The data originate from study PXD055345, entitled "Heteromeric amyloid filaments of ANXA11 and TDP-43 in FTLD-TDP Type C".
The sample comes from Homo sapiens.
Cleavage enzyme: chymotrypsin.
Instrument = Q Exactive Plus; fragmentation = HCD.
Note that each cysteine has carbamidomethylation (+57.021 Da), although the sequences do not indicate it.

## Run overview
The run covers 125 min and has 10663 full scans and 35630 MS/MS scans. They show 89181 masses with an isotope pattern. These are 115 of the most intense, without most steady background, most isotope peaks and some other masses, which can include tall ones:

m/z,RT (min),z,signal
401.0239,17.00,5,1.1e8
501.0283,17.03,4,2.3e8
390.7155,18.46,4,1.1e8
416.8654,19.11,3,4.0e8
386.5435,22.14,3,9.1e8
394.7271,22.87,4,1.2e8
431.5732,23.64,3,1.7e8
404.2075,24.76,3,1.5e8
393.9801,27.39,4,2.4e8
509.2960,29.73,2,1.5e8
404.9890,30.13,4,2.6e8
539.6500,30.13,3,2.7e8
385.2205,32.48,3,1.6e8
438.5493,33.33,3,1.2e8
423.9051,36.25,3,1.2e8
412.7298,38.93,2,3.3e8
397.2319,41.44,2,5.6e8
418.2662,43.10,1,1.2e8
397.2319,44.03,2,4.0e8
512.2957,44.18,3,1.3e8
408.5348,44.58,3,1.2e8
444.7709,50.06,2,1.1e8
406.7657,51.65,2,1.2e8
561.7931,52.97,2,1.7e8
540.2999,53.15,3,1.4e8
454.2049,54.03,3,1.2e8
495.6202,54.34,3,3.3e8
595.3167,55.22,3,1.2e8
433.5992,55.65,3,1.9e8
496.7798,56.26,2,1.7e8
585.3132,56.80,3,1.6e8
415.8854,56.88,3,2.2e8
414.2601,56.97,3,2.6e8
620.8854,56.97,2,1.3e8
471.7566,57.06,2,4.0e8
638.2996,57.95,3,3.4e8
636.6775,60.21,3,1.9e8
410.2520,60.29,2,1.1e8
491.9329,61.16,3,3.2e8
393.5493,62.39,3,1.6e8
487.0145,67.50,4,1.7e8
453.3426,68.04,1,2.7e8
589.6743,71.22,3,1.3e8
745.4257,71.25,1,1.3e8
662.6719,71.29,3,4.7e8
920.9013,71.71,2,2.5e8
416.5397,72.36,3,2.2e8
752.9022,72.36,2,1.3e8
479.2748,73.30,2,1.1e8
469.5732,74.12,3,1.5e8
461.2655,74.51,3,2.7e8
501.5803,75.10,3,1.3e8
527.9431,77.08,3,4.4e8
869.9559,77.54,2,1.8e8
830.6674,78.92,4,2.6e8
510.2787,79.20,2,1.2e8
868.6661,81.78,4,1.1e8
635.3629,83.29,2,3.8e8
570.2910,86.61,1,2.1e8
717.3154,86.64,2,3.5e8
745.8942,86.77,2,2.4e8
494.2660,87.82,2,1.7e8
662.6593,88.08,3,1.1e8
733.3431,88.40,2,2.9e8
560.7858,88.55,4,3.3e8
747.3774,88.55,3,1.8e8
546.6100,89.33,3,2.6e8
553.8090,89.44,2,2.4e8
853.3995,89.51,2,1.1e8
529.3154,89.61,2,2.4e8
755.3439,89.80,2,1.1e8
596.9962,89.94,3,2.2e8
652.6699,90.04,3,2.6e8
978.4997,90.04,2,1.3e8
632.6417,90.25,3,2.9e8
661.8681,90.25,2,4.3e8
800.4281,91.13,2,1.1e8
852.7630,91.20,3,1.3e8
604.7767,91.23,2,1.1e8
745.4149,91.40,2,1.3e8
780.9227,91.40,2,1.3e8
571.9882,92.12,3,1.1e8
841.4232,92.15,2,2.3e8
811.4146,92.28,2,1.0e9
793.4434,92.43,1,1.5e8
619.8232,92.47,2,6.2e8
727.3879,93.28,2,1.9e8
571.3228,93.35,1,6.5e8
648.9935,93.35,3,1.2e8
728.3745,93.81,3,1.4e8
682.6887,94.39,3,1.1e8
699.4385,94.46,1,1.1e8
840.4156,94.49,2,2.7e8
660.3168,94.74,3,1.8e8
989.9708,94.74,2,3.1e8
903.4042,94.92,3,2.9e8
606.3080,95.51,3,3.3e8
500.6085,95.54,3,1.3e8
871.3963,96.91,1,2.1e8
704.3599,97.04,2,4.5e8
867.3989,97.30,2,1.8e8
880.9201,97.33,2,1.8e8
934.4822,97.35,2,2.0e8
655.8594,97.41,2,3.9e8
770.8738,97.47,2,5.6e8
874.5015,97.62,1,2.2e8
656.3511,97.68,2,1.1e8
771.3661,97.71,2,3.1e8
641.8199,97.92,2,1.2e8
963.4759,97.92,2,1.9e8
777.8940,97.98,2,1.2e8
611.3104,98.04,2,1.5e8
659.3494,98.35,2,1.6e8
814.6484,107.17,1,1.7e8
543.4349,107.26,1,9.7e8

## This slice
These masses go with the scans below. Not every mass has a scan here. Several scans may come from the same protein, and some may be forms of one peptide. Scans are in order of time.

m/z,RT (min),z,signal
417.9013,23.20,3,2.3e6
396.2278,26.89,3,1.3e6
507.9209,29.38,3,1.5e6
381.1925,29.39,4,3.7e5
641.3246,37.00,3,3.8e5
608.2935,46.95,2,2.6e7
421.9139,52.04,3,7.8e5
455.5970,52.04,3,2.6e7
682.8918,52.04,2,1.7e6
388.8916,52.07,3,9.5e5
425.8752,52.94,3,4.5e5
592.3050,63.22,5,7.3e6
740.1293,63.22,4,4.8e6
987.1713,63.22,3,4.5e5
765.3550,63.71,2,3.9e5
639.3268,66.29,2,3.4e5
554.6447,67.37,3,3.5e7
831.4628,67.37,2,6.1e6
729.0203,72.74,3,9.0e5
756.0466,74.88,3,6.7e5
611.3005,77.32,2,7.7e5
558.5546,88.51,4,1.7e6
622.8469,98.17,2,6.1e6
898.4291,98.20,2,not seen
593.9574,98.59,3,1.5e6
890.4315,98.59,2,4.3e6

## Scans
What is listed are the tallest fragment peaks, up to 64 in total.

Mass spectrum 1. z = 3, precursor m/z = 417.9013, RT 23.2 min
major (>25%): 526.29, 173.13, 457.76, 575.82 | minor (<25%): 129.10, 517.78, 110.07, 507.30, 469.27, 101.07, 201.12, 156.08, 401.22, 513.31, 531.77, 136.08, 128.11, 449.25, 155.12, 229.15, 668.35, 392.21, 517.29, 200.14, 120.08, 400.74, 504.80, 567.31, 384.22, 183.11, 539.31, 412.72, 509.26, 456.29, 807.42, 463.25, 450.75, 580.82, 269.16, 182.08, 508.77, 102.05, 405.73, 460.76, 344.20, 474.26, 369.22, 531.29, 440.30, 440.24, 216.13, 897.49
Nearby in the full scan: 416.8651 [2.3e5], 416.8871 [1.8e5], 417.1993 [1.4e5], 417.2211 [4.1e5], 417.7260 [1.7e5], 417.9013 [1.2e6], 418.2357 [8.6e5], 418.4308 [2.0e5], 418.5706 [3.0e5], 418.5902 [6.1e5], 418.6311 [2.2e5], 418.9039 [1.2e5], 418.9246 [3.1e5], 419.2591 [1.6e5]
Sequences that fit: {"TVNLREGGRLH": "99%"}
Ion assignments:
156.08,y1+
269.16,y2+
539.31,y5+
668.35,y6+
412.72,y7++
469.27,y8++
526.29,y9++
575.82,y10++
201.12,b2+
807.42,y7-NH3+
460.76,y8-NH3++
517.29,y9-H2O++
517.78,y9-NH3++
567.31,y10-NH3++
183.11,b2-H2O+
173.13,a2+
102.05,imm E
110.07,imm H

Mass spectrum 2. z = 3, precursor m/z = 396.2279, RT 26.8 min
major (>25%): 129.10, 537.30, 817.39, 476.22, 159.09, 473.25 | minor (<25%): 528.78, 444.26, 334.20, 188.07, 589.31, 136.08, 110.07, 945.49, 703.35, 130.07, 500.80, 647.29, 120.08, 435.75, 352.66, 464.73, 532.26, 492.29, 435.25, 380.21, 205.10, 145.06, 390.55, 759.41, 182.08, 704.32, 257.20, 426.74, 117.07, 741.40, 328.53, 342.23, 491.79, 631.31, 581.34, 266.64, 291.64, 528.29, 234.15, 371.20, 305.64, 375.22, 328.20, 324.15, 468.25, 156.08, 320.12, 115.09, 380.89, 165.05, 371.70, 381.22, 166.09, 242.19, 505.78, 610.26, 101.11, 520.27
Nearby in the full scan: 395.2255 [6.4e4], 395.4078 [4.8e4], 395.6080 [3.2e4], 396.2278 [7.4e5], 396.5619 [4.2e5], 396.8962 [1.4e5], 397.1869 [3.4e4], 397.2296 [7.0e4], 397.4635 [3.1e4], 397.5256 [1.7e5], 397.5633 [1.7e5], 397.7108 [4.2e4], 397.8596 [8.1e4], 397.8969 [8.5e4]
Sequences that fit: {"LKKNNLRDW": "99%"}
Ion assignments:
205.10,y1+
320.12,y2+
476.22,y3+
589.31,y4+
703.35,y5+
817.39,y6+
945.49,y7+
473.25,y7++
537.30,y8++
242.19,b2+
491.79,b8++
464.73,y7-NH3++
528.29,y8-H2O++
528.78,y8-NH3++
234.15,b4-NH3++
581.34,b5-NH3+
390.55,precursor-NH3+++
257.20,int(KK)
101.11,imm K
159.09,imm W

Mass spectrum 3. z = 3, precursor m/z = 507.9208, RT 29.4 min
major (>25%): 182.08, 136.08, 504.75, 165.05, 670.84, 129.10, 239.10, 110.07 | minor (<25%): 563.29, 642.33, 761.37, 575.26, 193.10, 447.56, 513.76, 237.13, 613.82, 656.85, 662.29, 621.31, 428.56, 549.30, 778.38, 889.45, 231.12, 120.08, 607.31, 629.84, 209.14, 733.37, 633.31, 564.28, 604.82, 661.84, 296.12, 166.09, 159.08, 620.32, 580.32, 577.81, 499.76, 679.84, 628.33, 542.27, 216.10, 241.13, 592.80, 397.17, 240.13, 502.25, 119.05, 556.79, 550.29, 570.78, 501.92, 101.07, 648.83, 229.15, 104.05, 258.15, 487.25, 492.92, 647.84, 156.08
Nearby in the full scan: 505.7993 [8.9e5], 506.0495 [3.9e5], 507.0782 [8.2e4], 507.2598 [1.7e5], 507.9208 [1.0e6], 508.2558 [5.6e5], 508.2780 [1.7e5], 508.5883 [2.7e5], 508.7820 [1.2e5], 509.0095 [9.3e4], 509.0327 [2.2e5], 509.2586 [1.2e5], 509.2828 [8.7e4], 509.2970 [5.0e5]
Sequences that fit: {"TRMGESVKHVTGGY": "99%"}
Ion assignments:
182.08,y1+
239.10,y2+
296.12,y3+
397.17,y4+
258.15,b2+
575.26,b5+
662.29,b6+
889.45,b8+
513.76,b9++
563.29,b10++
613.82,b11++
642.33,b12++
670.84,b13++
241.13,b2-NH3+
504.75,b9-H2O++
604.82,b11-H2O++
501.92,precursor-H2O+++
502.25,precursor-NH3+++
159.08,int(TG)
209.14,int(HV-CO)
216.10,int(TGG)
237.13,int(HV)
104.05,imm M
110.07,imm H
136.08,imm Y

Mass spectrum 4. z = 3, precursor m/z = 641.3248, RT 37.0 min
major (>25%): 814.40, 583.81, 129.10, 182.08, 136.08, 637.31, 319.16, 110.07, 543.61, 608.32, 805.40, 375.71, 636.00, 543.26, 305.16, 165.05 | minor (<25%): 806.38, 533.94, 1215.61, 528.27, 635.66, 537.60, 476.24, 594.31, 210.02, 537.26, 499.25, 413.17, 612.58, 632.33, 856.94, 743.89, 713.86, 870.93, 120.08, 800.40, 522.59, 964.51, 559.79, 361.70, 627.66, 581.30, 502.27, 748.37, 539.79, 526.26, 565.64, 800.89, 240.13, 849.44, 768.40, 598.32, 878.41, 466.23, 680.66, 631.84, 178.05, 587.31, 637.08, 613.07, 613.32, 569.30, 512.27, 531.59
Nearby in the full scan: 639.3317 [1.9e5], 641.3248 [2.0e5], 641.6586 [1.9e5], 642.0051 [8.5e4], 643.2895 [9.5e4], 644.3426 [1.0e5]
Sequences that fit: {"RTQNHILTNHPNSNIY": "99%"}
Ion assignments:
182.08,y1+
637.31,b5+
319.16,b5++
375.71,b6++
964.51,b8+
539.79,b9++
608.32,b10++
713.86,b12++
814.40,b14++
870.93,b15++
748.37,b13-H2O++
805.40,b14-H2O++
635.66,precursor-NH3+++
110.07,imm H
136.08,imm Y

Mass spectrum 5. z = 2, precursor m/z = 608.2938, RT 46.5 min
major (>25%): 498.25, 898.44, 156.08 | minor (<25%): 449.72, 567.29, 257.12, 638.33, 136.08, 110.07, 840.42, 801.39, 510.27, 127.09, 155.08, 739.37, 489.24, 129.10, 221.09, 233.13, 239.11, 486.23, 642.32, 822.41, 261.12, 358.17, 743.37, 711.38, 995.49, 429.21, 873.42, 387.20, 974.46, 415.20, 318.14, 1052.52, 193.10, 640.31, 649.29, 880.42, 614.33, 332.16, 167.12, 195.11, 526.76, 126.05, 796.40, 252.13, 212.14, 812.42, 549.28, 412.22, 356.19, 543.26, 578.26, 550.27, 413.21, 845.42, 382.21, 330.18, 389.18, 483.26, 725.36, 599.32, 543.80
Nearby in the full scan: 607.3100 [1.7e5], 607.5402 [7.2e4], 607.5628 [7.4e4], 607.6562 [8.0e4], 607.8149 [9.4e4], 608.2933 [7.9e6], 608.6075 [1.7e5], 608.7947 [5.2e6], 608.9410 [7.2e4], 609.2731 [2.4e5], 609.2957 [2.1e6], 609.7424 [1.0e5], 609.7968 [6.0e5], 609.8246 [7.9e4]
Sequences that fit: {"YGPPYAGPGVTH": "99%"}
Ion assignments:
156.08,y1+
257.12,y2+
356.19,y3+
413.21,y4+
510.27,y5+
567.29,y6+
638.33,y7+
801.39,y8+
898.44,y9+
449.72,y9++
995.49,y10+
498.25,y10++
1052.52,y11+
526.76,y11++
221.09,b2+
318.14,b3+
415.20,b4+
578.26,b5+
649.29,b6+
239.11,y2-H2O+
549.28,y6-H2O+
880.42,y9-H2O+
489.24,y10-H2O++
193.10,a2+
387.20,a4+
550.27,a5+
127.09,int(GP-CO)
155.08,int(GP)
167.12,int(PP-CO)
195.11,int(PP)
233.13,int(PY-CO)
252.13,int(GPP)
261.12,int(PY)
332.16,int(PYA)
358.17,int(PPY)
389.18,int(PYAG)
429.21,int(PPYA)
486.23,int(PPYAG)
543.26,int(PYAGPG)
110.07,imm H
136.08,imm Y

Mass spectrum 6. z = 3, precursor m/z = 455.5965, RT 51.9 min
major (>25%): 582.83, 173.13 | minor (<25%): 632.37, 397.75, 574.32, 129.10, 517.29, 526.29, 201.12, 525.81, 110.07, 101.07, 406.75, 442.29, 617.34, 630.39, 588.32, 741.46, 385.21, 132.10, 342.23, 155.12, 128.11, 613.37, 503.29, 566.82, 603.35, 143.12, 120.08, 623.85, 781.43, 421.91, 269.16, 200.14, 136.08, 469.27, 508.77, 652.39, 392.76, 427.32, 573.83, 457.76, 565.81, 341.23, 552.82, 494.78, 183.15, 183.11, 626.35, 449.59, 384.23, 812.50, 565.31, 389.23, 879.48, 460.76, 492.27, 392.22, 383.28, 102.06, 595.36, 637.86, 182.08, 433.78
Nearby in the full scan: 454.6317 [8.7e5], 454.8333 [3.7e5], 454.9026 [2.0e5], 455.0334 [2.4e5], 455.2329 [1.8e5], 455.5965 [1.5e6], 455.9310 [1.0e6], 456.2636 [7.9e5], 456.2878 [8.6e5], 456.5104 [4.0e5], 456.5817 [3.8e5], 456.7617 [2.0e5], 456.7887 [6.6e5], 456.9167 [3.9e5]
Relative to scan 1, the neutral mass is about 113.09 Da heavier. The peaks in common include scan 1's b2+. Shifted by that mass, divided by the ion's charge: scan 1's y1+ to 269.16 (y2+ here), y5+ to 652.39 (y6+ here), y6+ to 781.43 (y7+ here), y7++ to 469.27 (y8++ here), y8++ to 525.81 (y9++ here).
Sequences that fit: {"TVNLREGGRLHL": "99%"}
Ion assignments:
132.10,y1+
269.16,y2+
652.39,y6+
781.43,y7+
469.27,y8++
525.81,y9++
582.83,y10++
632.37,y11++
421.91,y11+++
201.12,b2+
492.27,b9++
617.34,b11++
460.76,y8-NH3++
573.83,y10-H2O++
574.32,y10-NH3++
623.85,y11-NH3++
183.11,b2-H2O+
173.13,a2+
449.59,precursor-H2O+++
384.23,int(NLR)
102.06,imm E
110.07,imm H

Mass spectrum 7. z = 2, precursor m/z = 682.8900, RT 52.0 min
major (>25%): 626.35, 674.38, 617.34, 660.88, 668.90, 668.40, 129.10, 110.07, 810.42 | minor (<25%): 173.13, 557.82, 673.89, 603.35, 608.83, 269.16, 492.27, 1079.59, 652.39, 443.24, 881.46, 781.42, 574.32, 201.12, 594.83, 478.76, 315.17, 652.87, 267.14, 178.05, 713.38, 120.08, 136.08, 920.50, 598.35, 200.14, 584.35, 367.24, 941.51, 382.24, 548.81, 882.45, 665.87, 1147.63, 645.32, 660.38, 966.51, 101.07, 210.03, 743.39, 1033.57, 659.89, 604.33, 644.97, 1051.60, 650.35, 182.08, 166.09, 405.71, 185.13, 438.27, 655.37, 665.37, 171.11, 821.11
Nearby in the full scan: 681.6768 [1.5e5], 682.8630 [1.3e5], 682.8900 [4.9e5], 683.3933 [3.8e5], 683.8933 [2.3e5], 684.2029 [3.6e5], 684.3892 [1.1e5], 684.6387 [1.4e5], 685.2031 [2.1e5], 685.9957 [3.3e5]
Same neutral mass as scan 6, in a different charge state and at about the same time. Shared peaks include that scan's b2+, b9++, b11++, y2+, y6+ and y7+.
Sequences that fit: {"TVNLREGGRLHL": "99%"}
Ion assignments:
269.16,y2+
382.24,y3+
652.39,y6+
781.42,y7+
201.12,b2+
315.17,b3+
584.35,b5+
492.27,b9++
548.81,b10++
617.34,b11++
920.50,y8-NH3+
1147.63,y10-NH3+
574.32,y10-NH3++
810.42,b8-NH3+
405.71,b8-NH3++
966.51,b9-NH3+
1079.59,b10-NH3+
608.83,b11-NH3++
173.13,a2+
673.89,precursor-H2O++
674.38,precursor-NH3++
110.07,imm H

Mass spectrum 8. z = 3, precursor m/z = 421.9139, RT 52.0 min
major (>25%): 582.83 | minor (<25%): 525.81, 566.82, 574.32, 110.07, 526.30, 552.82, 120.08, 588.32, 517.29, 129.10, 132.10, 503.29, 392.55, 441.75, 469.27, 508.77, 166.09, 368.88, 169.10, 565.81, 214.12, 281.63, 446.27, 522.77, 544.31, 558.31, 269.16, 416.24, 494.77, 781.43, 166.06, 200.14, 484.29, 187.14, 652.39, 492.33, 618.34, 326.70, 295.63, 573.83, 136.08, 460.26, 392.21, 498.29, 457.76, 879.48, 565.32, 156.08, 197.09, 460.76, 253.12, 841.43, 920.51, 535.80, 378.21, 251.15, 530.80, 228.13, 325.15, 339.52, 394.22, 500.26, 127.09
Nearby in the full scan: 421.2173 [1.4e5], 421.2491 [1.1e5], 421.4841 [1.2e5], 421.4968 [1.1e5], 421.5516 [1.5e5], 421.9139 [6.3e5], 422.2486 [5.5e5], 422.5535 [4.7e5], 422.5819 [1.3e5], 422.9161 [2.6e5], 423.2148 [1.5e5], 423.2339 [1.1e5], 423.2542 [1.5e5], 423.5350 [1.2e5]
Relative to scan 7, this peptide measures about 101.05 Da lighter. The two peak together, so the shorter may have broken off the longer in the ion source. Shared peaks include that scan's y2+, y6+ and y7+. Moved by the same mass, divided by the ion's charge: scan 7's b3+ to 214.12 (b2+ here), b9++ to 441.75 (b8++ here), b10++ to 498.29 (b9++ here), b11++ to 566.82 (b10++ here).
Sequences that fit: {"VNLREGGRLHL": "99%"}
Ion assignments:
132.10,y1+
269.16,y2+
652.39,y6+
326.70,y6++
781.43,y7+
469.27,y8++
525.81,y9++
582.83,y10++
214.12,b2+
441.75,b8++
498.29,b9++
566.82,b10++
251.15,y2-H2O+
920.51,y8-NH3+
460.26,y8-H2O++
460.76,y8-NH3++
573.83,y10-H2O++
574.32,y10-NH3++
197.09,b2-NH3+
558.31,b10-NH3++
416.24,precursor-NH3+++
200.14,int(NL-CO)
228.13,int(NL)
110.07,imm H

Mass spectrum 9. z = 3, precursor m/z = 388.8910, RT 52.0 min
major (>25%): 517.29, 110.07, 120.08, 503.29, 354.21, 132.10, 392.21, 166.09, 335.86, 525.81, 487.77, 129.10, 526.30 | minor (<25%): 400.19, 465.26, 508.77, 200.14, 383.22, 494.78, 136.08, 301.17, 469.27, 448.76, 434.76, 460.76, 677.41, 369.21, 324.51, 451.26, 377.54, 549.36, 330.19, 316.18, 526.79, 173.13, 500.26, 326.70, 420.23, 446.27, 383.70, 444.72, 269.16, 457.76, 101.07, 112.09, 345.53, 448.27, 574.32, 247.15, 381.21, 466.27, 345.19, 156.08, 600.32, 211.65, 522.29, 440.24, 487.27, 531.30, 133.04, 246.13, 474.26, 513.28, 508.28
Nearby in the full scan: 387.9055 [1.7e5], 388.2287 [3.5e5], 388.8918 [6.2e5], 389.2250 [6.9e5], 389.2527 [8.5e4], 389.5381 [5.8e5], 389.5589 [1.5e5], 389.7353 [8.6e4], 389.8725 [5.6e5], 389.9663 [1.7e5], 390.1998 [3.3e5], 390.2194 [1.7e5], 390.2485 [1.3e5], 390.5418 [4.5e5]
Compared with scan 8, this peptide measures about 99.07 Da lighter. Recurring here: that scan's y1+, y2+, y6++, y8++ and y9++. Moved by the same mass, divided by the ion's charge: that scan's b8++ to 392.21 (b7++ here), b9++ to 448.76 (b8++ here), b10++ to 517.29 (b9++ here).
Sequences that fit: {"NLREGGRLHL": "99%"}
Ion assignments:
132.10,y1+
269.16,y2+
326.70,y6++
469.27,y8++
525.81,y9++
513.28,b4+
392.21,b7++
448.76,b8++
517.29,b9++
460.76,y8-NH3++
383.70,b7-NH3++
440.24,b8-NH3++
508.28,b9-H2O++
508.77,b9-NH3++
200.14,a2+
383.22,precursor-NH3+++
400.19,int(REGG)
110.07,imm H
112.09,imm R-NH3

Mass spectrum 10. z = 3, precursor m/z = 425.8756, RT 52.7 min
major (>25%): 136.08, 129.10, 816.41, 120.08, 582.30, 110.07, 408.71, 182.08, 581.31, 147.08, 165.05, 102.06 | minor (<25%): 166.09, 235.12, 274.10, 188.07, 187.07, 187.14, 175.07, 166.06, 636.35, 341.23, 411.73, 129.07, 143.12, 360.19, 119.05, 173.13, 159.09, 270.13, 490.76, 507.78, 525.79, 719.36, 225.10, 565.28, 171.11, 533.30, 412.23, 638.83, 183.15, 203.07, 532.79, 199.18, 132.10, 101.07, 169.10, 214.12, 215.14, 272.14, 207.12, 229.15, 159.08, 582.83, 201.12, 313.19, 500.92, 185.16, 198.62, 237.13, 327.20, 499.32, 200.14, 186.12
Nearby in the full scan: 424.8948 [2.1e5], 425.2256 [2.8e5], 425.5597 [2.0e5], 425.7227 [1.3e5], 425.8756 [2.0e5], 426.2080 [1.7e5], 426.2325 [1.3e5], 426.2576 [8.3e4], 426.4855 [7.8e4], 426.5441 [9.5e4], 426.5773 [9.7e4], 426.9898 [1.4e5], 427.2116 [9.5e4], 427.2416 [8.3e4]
Sequences that fit: {"SSDAVPHPRFY": "99%"}
Ion assignments:
182.08,y1+
582.30,y4+
719.36,y5+
360.19,y5++
816.41,y6+
408.71,y6++
175.07,b2+
565.28,y4-NH3+
147.08,a2+
143.12,int(AV-CO)
159.08,int(DA-CO)
171.11,int(AV)
187.07,int(DA)
203.07,int(SD)
207.12,int(PH-CO)
235.12,int(PH)
274.10,int(SDA)
110.07,imm H
120.08,imm F
136.08,imm Y

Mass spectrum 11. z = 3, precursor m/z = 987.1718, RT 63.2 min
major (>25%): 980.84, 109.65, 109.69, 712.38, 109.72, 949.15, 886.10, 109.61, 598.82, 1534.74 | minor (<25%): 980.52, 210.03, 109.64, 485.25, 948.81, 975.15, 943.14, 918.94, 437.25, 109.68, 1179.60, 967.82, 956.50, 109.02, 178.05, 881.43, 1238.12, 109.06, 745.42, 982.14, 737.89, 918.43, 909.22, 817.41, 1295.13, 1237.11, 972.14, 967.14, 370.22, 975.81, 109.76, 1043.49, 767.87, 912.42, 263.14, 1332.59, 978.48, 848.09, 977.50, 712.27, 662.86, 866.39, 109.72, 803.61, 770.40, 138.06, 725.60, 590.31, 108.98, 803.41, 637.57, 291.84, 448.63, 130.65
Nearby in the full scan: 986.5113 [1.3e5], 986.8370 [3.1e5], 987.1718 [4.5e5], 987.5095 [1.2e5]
Sequences that fit: {"NVRDIKIGPECHDVQPPEGRSRDGLL via the M+2 peak": "90%"}
Ion assignments:
437.25,y8++
598.82,y11++
662.86,y12++
712.38,y13++
918.43,y16++
1237.11,y22++
370.22,b3+
485.25,b4+
1534.74,b13+
767.87,b13++
817.41,b14++
881.43,b15++
978.48,b17++
1179.60,y11-NH3+
590.31,y11-NH3++
980.52,precursor-H2O+++
980.84,precursor-NH3+++

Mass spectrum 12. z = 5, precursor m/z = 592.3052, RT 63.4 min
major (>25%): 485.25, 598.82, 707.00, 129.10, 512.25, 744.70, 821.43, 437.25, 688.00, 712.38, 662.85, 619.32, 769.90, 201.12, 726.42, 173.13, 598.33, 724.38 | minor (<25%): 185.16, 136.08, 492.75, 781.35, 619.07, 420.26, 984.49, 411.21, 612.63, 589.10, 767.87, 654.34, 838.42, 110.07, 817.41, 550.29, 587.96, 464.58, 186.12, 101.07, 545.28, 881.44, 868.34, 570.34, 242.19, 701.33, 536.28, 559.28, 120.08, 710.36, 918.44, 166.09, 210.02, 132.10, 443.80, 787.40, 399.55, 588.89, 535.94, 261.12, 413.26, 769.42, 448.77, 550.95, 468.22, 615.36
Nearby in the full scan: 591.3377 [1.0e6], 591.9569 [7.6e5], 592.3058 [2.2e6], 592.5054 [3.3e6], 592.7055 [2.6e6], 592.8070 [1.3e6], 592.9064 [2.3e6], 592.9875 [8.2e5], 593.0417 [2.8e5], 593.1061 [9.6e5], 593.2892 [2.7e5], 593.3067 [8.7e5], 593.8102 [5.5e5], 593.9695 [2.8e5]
Sequences that fit: {"NVRDIKIGPECHDVQPPEGRSRDGLL": "99%"}
Ion assignments:
132.10,y1+
437.25,y8++
550.29,y10++
598.82,y11++
399.55,y11+++
662.85,y12++
712.38,y13++
769.90,y14++
838.42,y15++
559.28,y15+++
918.44,y16++
612.63,y16+++
688.00,y18+++
707.00,y19+++
744.70,y20+++
787.40,y21+++
485.25,b4+
598.33,b5+
726.42,b6+
420.26,b7++
448.77,b8++
710.36,b12++
767.87,b13++
512.25,b13+++
817.41,b14++
545.28,b14+++
881.44,b15++
587.96,b15+++
654.34,y12-NH3++
468.22,b4-NH3+
186.12,a2+
570.34,a5+
588.89,precursor-NH3^5
242.19,int(IK)
101.07,imm Q
110.07,imm H

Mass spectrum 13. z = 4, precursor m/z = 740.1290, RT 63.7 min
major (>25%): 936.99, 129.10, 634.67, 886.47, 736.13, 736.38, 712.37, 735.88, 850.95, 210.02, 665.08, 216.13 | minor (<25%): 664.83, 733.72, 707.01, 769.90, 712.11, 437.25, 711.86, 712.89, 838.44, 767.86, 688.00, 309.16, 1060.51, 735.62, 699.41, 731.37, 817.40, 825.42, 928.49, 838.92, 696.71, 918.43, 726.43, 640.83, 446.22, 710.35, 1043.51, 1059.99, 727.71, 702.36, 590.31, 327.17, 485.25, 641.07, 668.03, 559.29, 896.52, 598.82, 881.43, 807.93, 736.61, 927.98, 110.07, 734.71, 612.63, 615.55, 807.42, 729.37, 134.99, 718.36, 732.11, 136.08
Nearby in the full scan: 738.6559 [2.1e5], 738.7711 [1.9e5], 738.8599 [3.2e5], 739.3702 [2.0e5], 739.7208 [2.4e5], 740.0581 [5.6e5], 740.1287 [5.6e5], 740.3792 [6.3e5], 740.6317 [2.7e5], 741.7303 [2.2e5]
The same neutral mass as scan 12, in a different charge state and at about the same time. The peaks in common include scan 12's y11++, y14++, y15++, y15+++, y16++, y16+++, y18+++ and y19+++.
Sequences that fit: {"NVRDIKIGPECHDVQPPEGRSRDGLL": "90%"}
Ion assignments:
437.25,y8++
598.82,y11++
769.90,y14++
838.44,y15++
559.29,y15+++
918.43,y16++
612.63,y16+++
688.00,y18+++
1059.99,y19++
707.01,y19+++
485.25,b4+
726.43,b6+
896.52,b8+
710.35,b12++
767.86,b13++
817.40,b14++
881.43,b15++
590.31,y11-NH3++
735.62,precursor-H2O++++
735.88,precursor-NH3++++
110.07,imm H
736.13,precursor-NH3++++ M+1
736.38,precursor-NH3++++ M+2

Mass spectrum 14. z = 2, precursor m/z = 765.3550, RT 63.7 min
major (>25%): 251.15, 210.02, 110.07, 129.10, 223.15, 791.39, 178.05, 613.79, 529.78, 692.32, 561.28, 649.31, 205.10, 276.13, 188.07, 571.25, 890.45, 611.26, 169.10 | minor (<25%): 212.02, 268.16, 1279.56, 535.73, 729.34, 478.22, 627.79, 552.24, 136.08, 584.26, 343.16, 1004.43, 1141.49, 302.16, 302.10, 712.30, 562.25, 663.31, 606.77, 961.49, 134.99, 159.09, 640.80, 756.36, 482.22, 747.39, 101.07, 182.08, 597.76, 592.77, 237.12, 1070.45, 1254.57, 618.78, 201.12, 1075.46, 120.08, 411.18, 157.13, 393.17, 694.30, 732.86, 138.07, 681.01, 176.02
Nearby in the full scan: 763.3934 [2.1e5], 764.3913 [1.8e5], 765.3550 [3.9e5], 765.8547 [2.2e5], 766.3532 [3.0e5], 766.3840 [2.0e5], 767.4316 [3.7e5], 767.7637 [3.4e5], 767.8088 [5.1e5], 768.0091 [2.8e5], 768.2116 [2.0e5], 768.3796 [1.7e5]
Sequences that fit: {"HLCAETKDDALAW": "99%"}
Ion assignments:
205.10,y1+
276.13,y2+
1279.56,y11+
251.15,b2+
411.18,b3+
482.22,b4+
611.26,b5+
712.30,b6+
478.22,b8++
1070.45,b9+
535.73,b9++
1141.49,b10+
571.25,b10++
1254.57,b11+
627.79,b11++
663.31,b12++
393.17,b3-H2O+
694.30,b6-H2O+
562.25,b10-H2O++
618.78,b11-H2O++
223.15,a2+
756.36,precursor-H2O++
302.10,int(DDA)
110.07,imm H
159.09,imm W

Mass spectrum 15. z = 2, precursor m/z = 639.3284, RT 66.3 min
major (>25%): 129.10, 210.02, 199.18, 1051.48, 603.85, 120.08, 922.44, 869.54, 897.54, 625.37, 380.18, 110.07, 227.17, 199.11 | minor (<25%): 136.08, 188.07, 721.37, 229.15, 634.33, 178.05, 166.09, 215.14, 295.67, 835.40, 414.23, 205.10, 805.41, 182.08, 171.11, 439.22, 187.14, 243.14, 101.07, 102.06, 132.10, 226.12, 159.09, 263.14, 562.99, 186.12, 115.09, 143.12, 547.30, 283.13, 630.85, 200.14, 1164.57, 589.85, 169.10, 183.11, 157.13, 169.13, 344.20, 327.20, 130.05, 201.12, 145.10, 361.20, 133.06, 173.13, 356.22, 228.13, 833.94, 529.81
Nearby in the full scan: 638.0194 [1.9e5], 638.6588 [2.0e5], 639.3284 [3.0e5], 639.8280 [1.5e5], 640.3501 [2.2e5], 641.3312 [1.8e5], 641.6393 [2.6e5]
Sequences that fit: {"LLESNSSSVRW": "99%"}
Ion assignments:
205.10,y1+
361.20,y2+
547.30,y4+
634.33,y5+
721.37,y6+
835.40,y7+
922.44,y8+
1051.48,y9+
1164.57,y10+
227.17,b2+
356.22,b3+
199.18,a2+
102.06,imm E
159.09,imm W

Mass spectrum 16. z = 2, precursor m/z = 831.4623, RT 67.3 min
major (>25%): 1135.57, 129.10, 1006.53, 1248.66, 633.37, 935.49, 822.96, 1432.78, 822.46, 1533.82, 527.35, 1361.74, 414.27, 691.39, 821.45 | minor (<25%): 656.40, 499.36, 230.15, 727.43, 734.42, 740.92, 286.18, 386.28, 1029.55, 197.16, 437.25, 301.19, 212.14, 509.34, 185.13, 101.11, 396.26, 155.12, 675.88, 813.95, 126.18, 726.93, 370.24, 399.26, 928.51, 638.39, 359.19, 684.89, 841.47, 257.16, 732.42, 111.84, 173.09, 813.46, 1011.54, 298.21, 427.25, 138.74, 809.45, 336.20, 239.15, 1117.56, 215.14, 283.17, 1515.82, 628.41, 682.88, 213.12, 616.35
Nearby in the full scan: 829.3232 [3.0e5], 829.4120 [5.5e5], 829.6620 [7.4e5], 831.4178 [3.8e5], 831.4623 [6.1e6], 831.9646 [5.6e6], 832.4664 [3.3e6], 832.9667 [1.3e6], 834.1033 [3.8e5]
Sequences that fit: {"KTALLEANSTPVRVY": "99%"}
Ion assignments:
437.25,y3+
633.37,y5+
734.42,y6+
821.45,y7+
935.49,y8+
1006.53,y9+
1135.57,y10+
1248.66,y11+
1361.74,y12+
1432.78,y13+
1533.82,y14+
230.15,b2+
301.19,b3+
414.27,b4+
527.35,b5+
656.40,b6+
727.43,b7+
841.47,b8+
928.51,b9+
1029.55,b10+
691.39,b13++
740.92,b14++
616.35,y5-NH3+
1117.56,y10-H2O+
1515.82,y14-H2O+
212.14,b2-H2O+
213.12,b2-NH3+
283.17,b3-H2O+
396.26,b4-H2O+
509.34,b5-H2O+
638.39,b6-H2O+
1011.54,b10-H2O+
682.88,b13-NH3++
101.11,a1+
386.28,a4+
499.36,a5+
822.46,precursor-H2O++
822.96,precursor-NH3++
173.09,int(TA)
185.13,int(AL)
286.18,int(TAL)
298.21,int(ALL)
399.26,int(TALL)
427.25,int(ALLE)

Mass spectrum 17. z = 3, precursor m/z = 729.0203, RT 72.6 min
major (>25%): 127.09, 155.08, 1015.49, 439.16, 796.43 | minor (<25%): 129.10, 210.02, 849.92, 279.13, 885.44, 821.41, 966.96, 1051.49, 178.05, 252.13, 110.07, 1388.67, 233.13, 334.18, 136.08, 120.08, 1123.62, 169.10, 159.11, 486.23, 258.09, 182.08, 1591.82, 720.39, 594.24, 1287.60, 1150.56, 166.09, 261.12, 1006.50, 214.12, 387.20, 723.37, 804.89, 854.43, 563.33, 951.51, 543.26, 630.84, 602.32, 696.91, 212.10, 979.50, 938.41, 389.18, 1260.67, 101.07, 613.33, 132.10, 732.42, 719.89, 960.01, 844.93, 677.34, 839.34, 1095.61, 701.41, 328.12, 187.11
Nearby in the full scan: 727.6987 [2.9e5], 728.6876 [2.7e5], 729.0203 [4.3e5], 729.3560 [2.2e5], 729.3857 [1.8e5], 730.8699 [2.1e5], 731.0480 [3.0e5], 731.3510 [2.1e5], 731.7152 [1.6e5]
Sequences that fit: {"GPPYAGPGVTHVIVREDPCY via the M+1 peak": "95%"}
Ion assignments:
182.08,y1+
439.16,y3+
839.34,y6+
938.41,y7+
1051.49,y8+
1150.56,y9+
1287.60,y10+
1388.67,y11+
821.41,y14++
849.92,y15++
885.44,y16++
966.96,y17++
1015.49,y18++
155.08,b2+
252.13,b3+
486.23,b5+
543.26,b6+
1006.50,y18-H2O++
127.09,a2+
212.10,int(GPG)
233.13,int(PY-CO)
258.09,int(PC)
261.12,int(PY)
389.18,int(PYAG)
110.07,imm H
136.08,imm Y

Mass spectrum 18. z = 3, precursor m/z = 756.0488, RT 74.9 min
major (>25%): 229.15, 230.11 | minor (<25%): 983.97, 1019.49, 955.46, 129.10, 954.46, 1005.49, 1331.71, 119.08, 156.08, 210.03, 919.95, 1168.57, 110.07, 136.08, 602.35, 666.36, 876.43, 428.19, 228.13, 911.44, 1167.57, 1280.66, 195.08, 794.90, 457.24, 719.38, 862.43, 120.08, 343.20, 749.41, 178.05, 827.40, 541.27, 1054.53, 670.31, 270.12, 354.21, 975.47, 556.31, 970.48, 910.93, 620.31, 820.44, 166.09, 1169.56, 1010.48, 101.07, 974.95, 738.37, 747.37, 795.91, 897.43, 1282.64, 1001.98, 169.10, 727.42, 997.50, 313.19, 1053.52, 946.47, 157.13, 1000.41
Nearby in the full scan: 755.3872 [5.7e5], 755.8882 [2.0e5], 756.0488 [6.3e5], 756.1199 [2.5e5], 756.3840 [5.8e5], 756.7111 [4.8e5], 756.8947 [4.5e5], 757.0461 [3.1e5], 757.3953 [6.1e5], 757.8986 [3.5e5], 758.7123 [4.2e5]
Sequences that fit: {"AGPGVTHVIVREDPCYSAGAPL": "90%"}
Ion assignments:
229.15,y2+
620.31,b7+
719.38,b8+
1331.71,b13+
666.36,b13++
794.90,b15++
876.43,b16++
919.95,b17++
955.46,b18++
983.97,b19++
1019.49,b20++
910.93,b17-H2O++
911.44,b17-NH3++
975.47,b19-NH3++
1010.48,b20-H2O++
101.07,a2+
169.10,int(AP)
110.07,imm H
136.08,imm Y

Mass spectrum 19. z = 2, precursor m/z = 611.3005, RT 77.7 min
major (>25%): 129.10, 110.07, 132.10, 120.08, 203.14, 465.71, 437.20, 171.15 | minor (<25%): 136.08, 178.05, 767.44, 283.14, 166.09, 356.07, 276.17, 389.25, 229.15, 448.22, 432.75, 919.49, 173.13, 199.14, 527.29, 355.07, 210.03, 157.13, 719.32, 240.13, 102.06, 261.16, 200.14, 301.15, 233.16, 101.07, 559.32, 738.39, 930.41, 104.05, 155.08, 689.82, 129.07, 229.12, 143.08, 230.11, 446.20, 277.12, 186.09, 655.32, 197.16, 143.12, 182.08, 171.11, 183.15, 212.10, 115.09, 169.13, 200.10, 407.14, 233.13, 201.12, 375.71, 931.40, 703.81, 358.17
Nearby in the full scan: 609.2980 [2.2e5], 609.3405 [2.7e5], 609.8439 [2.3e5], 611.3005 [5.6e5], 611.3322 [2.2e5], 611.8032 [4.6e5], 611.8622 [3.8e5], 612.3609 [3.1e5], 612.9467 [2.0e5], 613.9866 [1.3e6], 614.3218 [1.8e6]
Sequences that fit: {"GATGAVSSTDATAI": "35%", "AMGM[+15.9949]LAGAATGAAL": "20%", "AM[+15.9949]GMLAGAATGAAL": "15%", "something else": "30%"}
Ion assignments (best match):
132.10,y1+
203.14,y2+
129.07,b2+
230.11,b3+
358.17,b5+
212.10,b3-H2O+
101.07,a2+

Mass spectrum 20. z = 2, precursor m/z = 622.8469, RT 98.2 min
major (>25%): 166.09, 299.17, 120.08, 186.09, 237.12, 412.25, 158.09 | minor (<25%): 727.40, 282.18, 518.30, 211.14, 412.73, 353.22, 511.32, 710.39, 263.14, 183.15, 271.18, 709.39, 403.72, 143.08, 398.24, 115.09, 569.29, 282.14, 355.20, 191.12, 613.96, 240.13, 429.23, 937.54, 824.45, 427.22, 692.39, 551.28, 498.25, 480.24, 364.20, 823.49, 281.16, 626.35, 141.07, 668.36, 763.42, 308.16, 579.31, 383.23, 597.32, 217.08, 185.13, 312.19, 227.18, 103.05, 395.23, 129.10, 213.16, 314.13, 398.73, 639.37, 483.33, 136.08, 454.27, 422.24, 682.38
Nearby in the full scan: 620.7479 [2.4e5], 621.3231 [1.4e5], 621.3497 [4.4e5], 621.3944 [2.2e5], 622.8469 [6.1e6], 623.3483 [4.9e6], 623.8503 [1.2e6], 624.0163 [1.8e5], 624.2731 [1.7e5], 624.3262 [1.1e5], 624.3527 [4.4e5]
Sequences that fit: {"NAILVDTPLAAF": "99%"}
Ion assignments:
166.09,y1+
237.12,y2+
308.16,y3+
518.30,y5+
186.09,b2+
299.17,b3+
412.25,b4+
511.32,b5+
626.35,b6+
727.40,b7+
824.45,b8+
937.54,b9+
281.16,b3-H2O+
282.14,b3-NH3+
395.23,b4-NH3+
709.39,b7-H2O+
158.09,a2+
271.18,a3+
483.33,a5+
115.09,int(AA-CO)
143.08,int(AA)
183.15,int(PL-CO)
185.13,int(AI)
211.14,int(PL)
213.16,int(LV)
217.08,int(DT)
227.18,int(IL)
282.18,int(PLA)
312.19,int(TPL)
314.13,int(DTP)
353.22,int(PLAA)
383.23,int(TPLA)
427.22,int(DTPL)
429.23,int(LVDT)
120.08,imm F

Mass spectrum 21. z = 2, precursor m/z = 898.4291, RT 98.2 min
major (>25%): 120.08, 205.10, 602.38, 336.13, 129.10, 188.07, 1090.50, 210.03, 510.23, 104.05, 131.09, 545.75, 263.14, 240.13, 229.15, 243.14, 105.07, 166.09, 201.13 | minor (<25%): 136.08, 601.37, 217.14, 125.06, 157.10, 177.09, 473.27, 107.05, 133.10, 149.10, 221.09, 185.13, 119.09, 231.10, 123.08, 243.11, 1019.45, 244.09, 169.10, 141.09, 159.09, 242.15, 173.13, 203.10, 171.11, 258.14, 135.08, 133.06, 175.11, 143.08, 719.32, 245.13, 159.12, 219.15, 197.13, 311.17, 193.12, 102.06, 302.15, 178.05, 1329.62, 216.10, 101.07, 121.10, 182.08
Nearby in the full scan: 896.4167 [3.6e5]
Sequences that fit: {"AMGM[+15.9949]LAGAATGAALGSLMW": "45%", "AM[+15.9949]GMLAGAATGAALGSLMW": "45%"}
The peaks do not settle the modification site.
Ion assignments (best match):
205.10,y1+
336.13,y2+
719.32,b8+
1019.45,b12+
1090.50,b13+
1329.62,b16-H2O+
104.05,imm M
159.09,imm W

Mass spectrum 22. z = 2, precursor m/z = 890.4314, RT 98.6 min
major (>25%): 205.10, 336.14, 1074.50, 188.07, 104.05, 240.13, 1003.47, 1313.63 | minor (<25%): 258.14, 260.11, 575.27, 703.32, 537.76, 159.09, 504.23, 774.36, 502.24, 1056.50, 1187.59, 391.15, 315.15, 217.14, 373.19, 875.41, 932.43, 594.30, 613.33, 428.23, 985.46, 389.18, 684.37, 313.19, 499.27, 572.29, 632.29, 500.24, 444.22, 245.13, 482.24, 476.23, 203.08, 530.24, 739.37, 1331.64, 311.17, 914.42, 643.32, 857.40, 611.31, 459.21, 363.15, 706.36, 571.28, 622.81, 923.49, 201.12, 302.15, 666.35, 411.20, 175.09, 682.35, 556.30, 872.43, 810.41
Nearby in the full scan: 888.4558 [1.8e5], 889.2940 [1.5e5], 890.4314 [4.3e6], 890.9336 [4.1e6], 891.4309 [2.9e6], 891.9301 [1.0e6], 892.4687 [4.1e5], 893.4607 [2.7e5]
Sequences that fit: {"AMGMLAGAATGAALGSLMW": "99%"}
Ion assignments:
205.10,y1+
336.14,y2+
706.36,y6+
203.08,b2+
260.11,b3+
391.15,b4+
504.23,b5+
575.27,b6+
632.29,b7+
703.32,b8+
774.36,b9+
875.41,b10+
932.43,b11+
1003.47,b12+
1074.50,b13+
1187.59,b14+
1331.64,b16+
857.40,b10-H2O+
914.42,b11-H2O+
985.46,b12-H2O+
1056.50,b13-H2O+
1313.63,b16-H2O+
175.09,a2+
363.15,a4+
476.23,a5+
201.12,int(SL)
217.14,int(ML-CO)
240.13,int(LGS-H2O)
245.13,int(ML)
258.14,int(LGS)
302.15,int(GML)
313.19,int(LAGA)
373.19,int(GMLA)
389.18,int(GSLM)
104.05,imm M
159.09,imm W

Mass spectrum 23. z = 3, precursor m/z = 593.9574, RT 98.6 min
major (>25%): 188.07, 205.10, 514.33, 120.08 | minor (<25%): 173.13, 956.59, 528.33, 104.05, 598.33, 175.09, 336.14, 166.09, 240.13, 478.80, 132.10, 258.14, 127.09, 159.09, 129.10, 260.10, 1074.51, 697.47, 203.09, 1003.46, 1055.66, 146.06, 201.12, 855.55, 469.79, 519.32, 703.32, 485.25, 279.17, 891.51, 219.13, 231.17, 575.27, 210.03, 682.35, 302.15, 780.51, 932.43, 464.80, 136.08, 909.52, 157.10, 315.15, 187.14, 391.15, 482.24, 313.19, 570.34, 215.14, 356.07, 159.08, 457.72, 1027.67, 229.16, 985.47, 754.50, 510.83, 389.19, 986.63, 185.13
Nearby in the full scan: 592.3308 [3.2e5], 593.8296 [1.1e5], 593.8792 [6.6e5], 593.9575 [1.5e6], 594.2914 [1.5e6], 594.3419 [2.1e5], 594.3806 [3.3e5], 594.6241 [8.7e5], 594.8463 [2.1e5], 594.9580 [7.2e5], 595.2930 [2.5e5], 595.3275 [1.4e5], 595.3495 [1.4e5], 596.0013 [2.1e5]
Same neutral mass as scan 22, at another charge and at about the same time. Shared peaks include scan 22's b4+, b6+, b8+, b11+, b12+, b13+, y1+ and y2+.
Sequences that fit: {"AMGMLAGAATGAALGSLMW": "99%"}
Ion assignments:
205.10,y1+
336.14,y2+
203.09,b2+
260.10,b3+
391.15,b4+
575.27,b6+
703.32,b8+
932.43,b11+
1003.46,b12+
1074.51,b13+
175.09,a2+
240.13,int(LGS-H2O)
258.14,int(LGS)
302.15,int(GML)
313.19,int(LAGA)
389.19,int(GSLM)
104.05,imm M
159.09,imm W
Likely co-fragmented peptide: SIKRLVTTGVL (2+), giving y1+ 132.10, b2+ 201.12, y2+ 231.17, b6+ 697.47, b9+ 956.59, y9+ 986.63, b10+ 1055.66

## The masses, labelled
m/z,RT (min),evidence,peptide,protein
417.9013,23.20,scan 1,TVNLREGGRLH,PLEKHB1
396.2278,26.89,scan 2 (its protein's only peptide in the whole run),LKKNNLRDW,RPL22 (or a close relative) (rests on one peptide)
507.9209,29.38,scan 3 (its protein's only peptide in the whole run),TRMGESVKHVTGGY,SNX30 (rests on one peptide)
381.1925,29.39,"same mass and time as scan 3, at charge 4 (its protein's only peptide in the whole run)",TRMGESVKHVTGGY,SNX30 (rests on one peptide)
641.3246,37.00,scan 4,RTQNHILTNHPNSNIY,UBR4
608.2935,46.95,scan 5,YGPPYAGPGVTH,PLEKHB1
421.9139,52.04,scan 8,VNLREGGRLHL,PLEKHB1
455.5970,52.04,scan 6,TVNLREGGRLHL,PLEKHB1
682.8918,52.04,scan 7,TVNLREGGRLHL,PLEKHB1
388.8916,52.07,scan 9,NLREGGRLHL,PLEKHB1
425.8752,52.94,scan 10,SSDAVPHPRFY,UBR4
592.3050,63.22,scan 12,NVRDIKIGPECHDVQPPEGRSRDGLL,PLEKHB1
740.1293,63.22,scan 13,NVRDIKIGPECHDVQPPEGRSRDGLL,PLEKHB1
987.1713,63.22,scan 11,NVRDIKIGPECHDVQPPEGRSRDGLL via the M+2 peak,PLEKHB1
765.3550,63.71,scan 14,HLCAETKDDALAW,PLEKHB1
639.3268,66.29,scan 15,LLESNSSSVRW,UBR4
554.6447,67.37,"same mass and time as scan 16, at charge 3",KTALLEANSTPVRVY,a variant or close relative of PLEKHB1
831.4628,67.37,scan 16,KTALLEANSTPVRVY,a variant or close relative of PLEKHB1
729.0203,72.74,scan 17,GPPYAGPGVTHVIVREDPCY via the M+1 peak,PLEKHB1
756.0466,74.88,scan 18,AGPGVTHVIVREDPCYSAGAPL,PLEKHB1
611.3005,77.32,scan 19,GATGAVSSTDATAI (only a guess),-
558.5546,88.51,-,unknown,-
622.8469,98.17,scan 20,NAILVDTPLAAF,ATP6V0D1
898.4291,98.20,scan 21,AMGM[+15.9949]LAGAATGAALGSLMW (site uncertain),PLEKHB1
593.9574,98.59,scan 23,AMGMLAGAATGAALGSLMW,PLEKHB1
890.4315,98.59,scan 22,AMGMLAGAATGAALGSLMW,PLEKHB1

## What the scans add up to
- Scans 1, 5, 6, 7, 8, 9, 11, 12, 13, 14, 16, 17, 18, 21, 22 and 23: 11 peptides of Pleckstrin homology domain-containing family B member 1 (PLEKHB1, Q9UF11) or of its close relatives.
- Scans 4, 10 and 15: 3 peptides of E3 ubiquitin-protein ligase UBR4 (UBR4, Q5T4S7). These scans cover residues 923-933, 3416-3426 and 3498-3513 of its 5183 residues.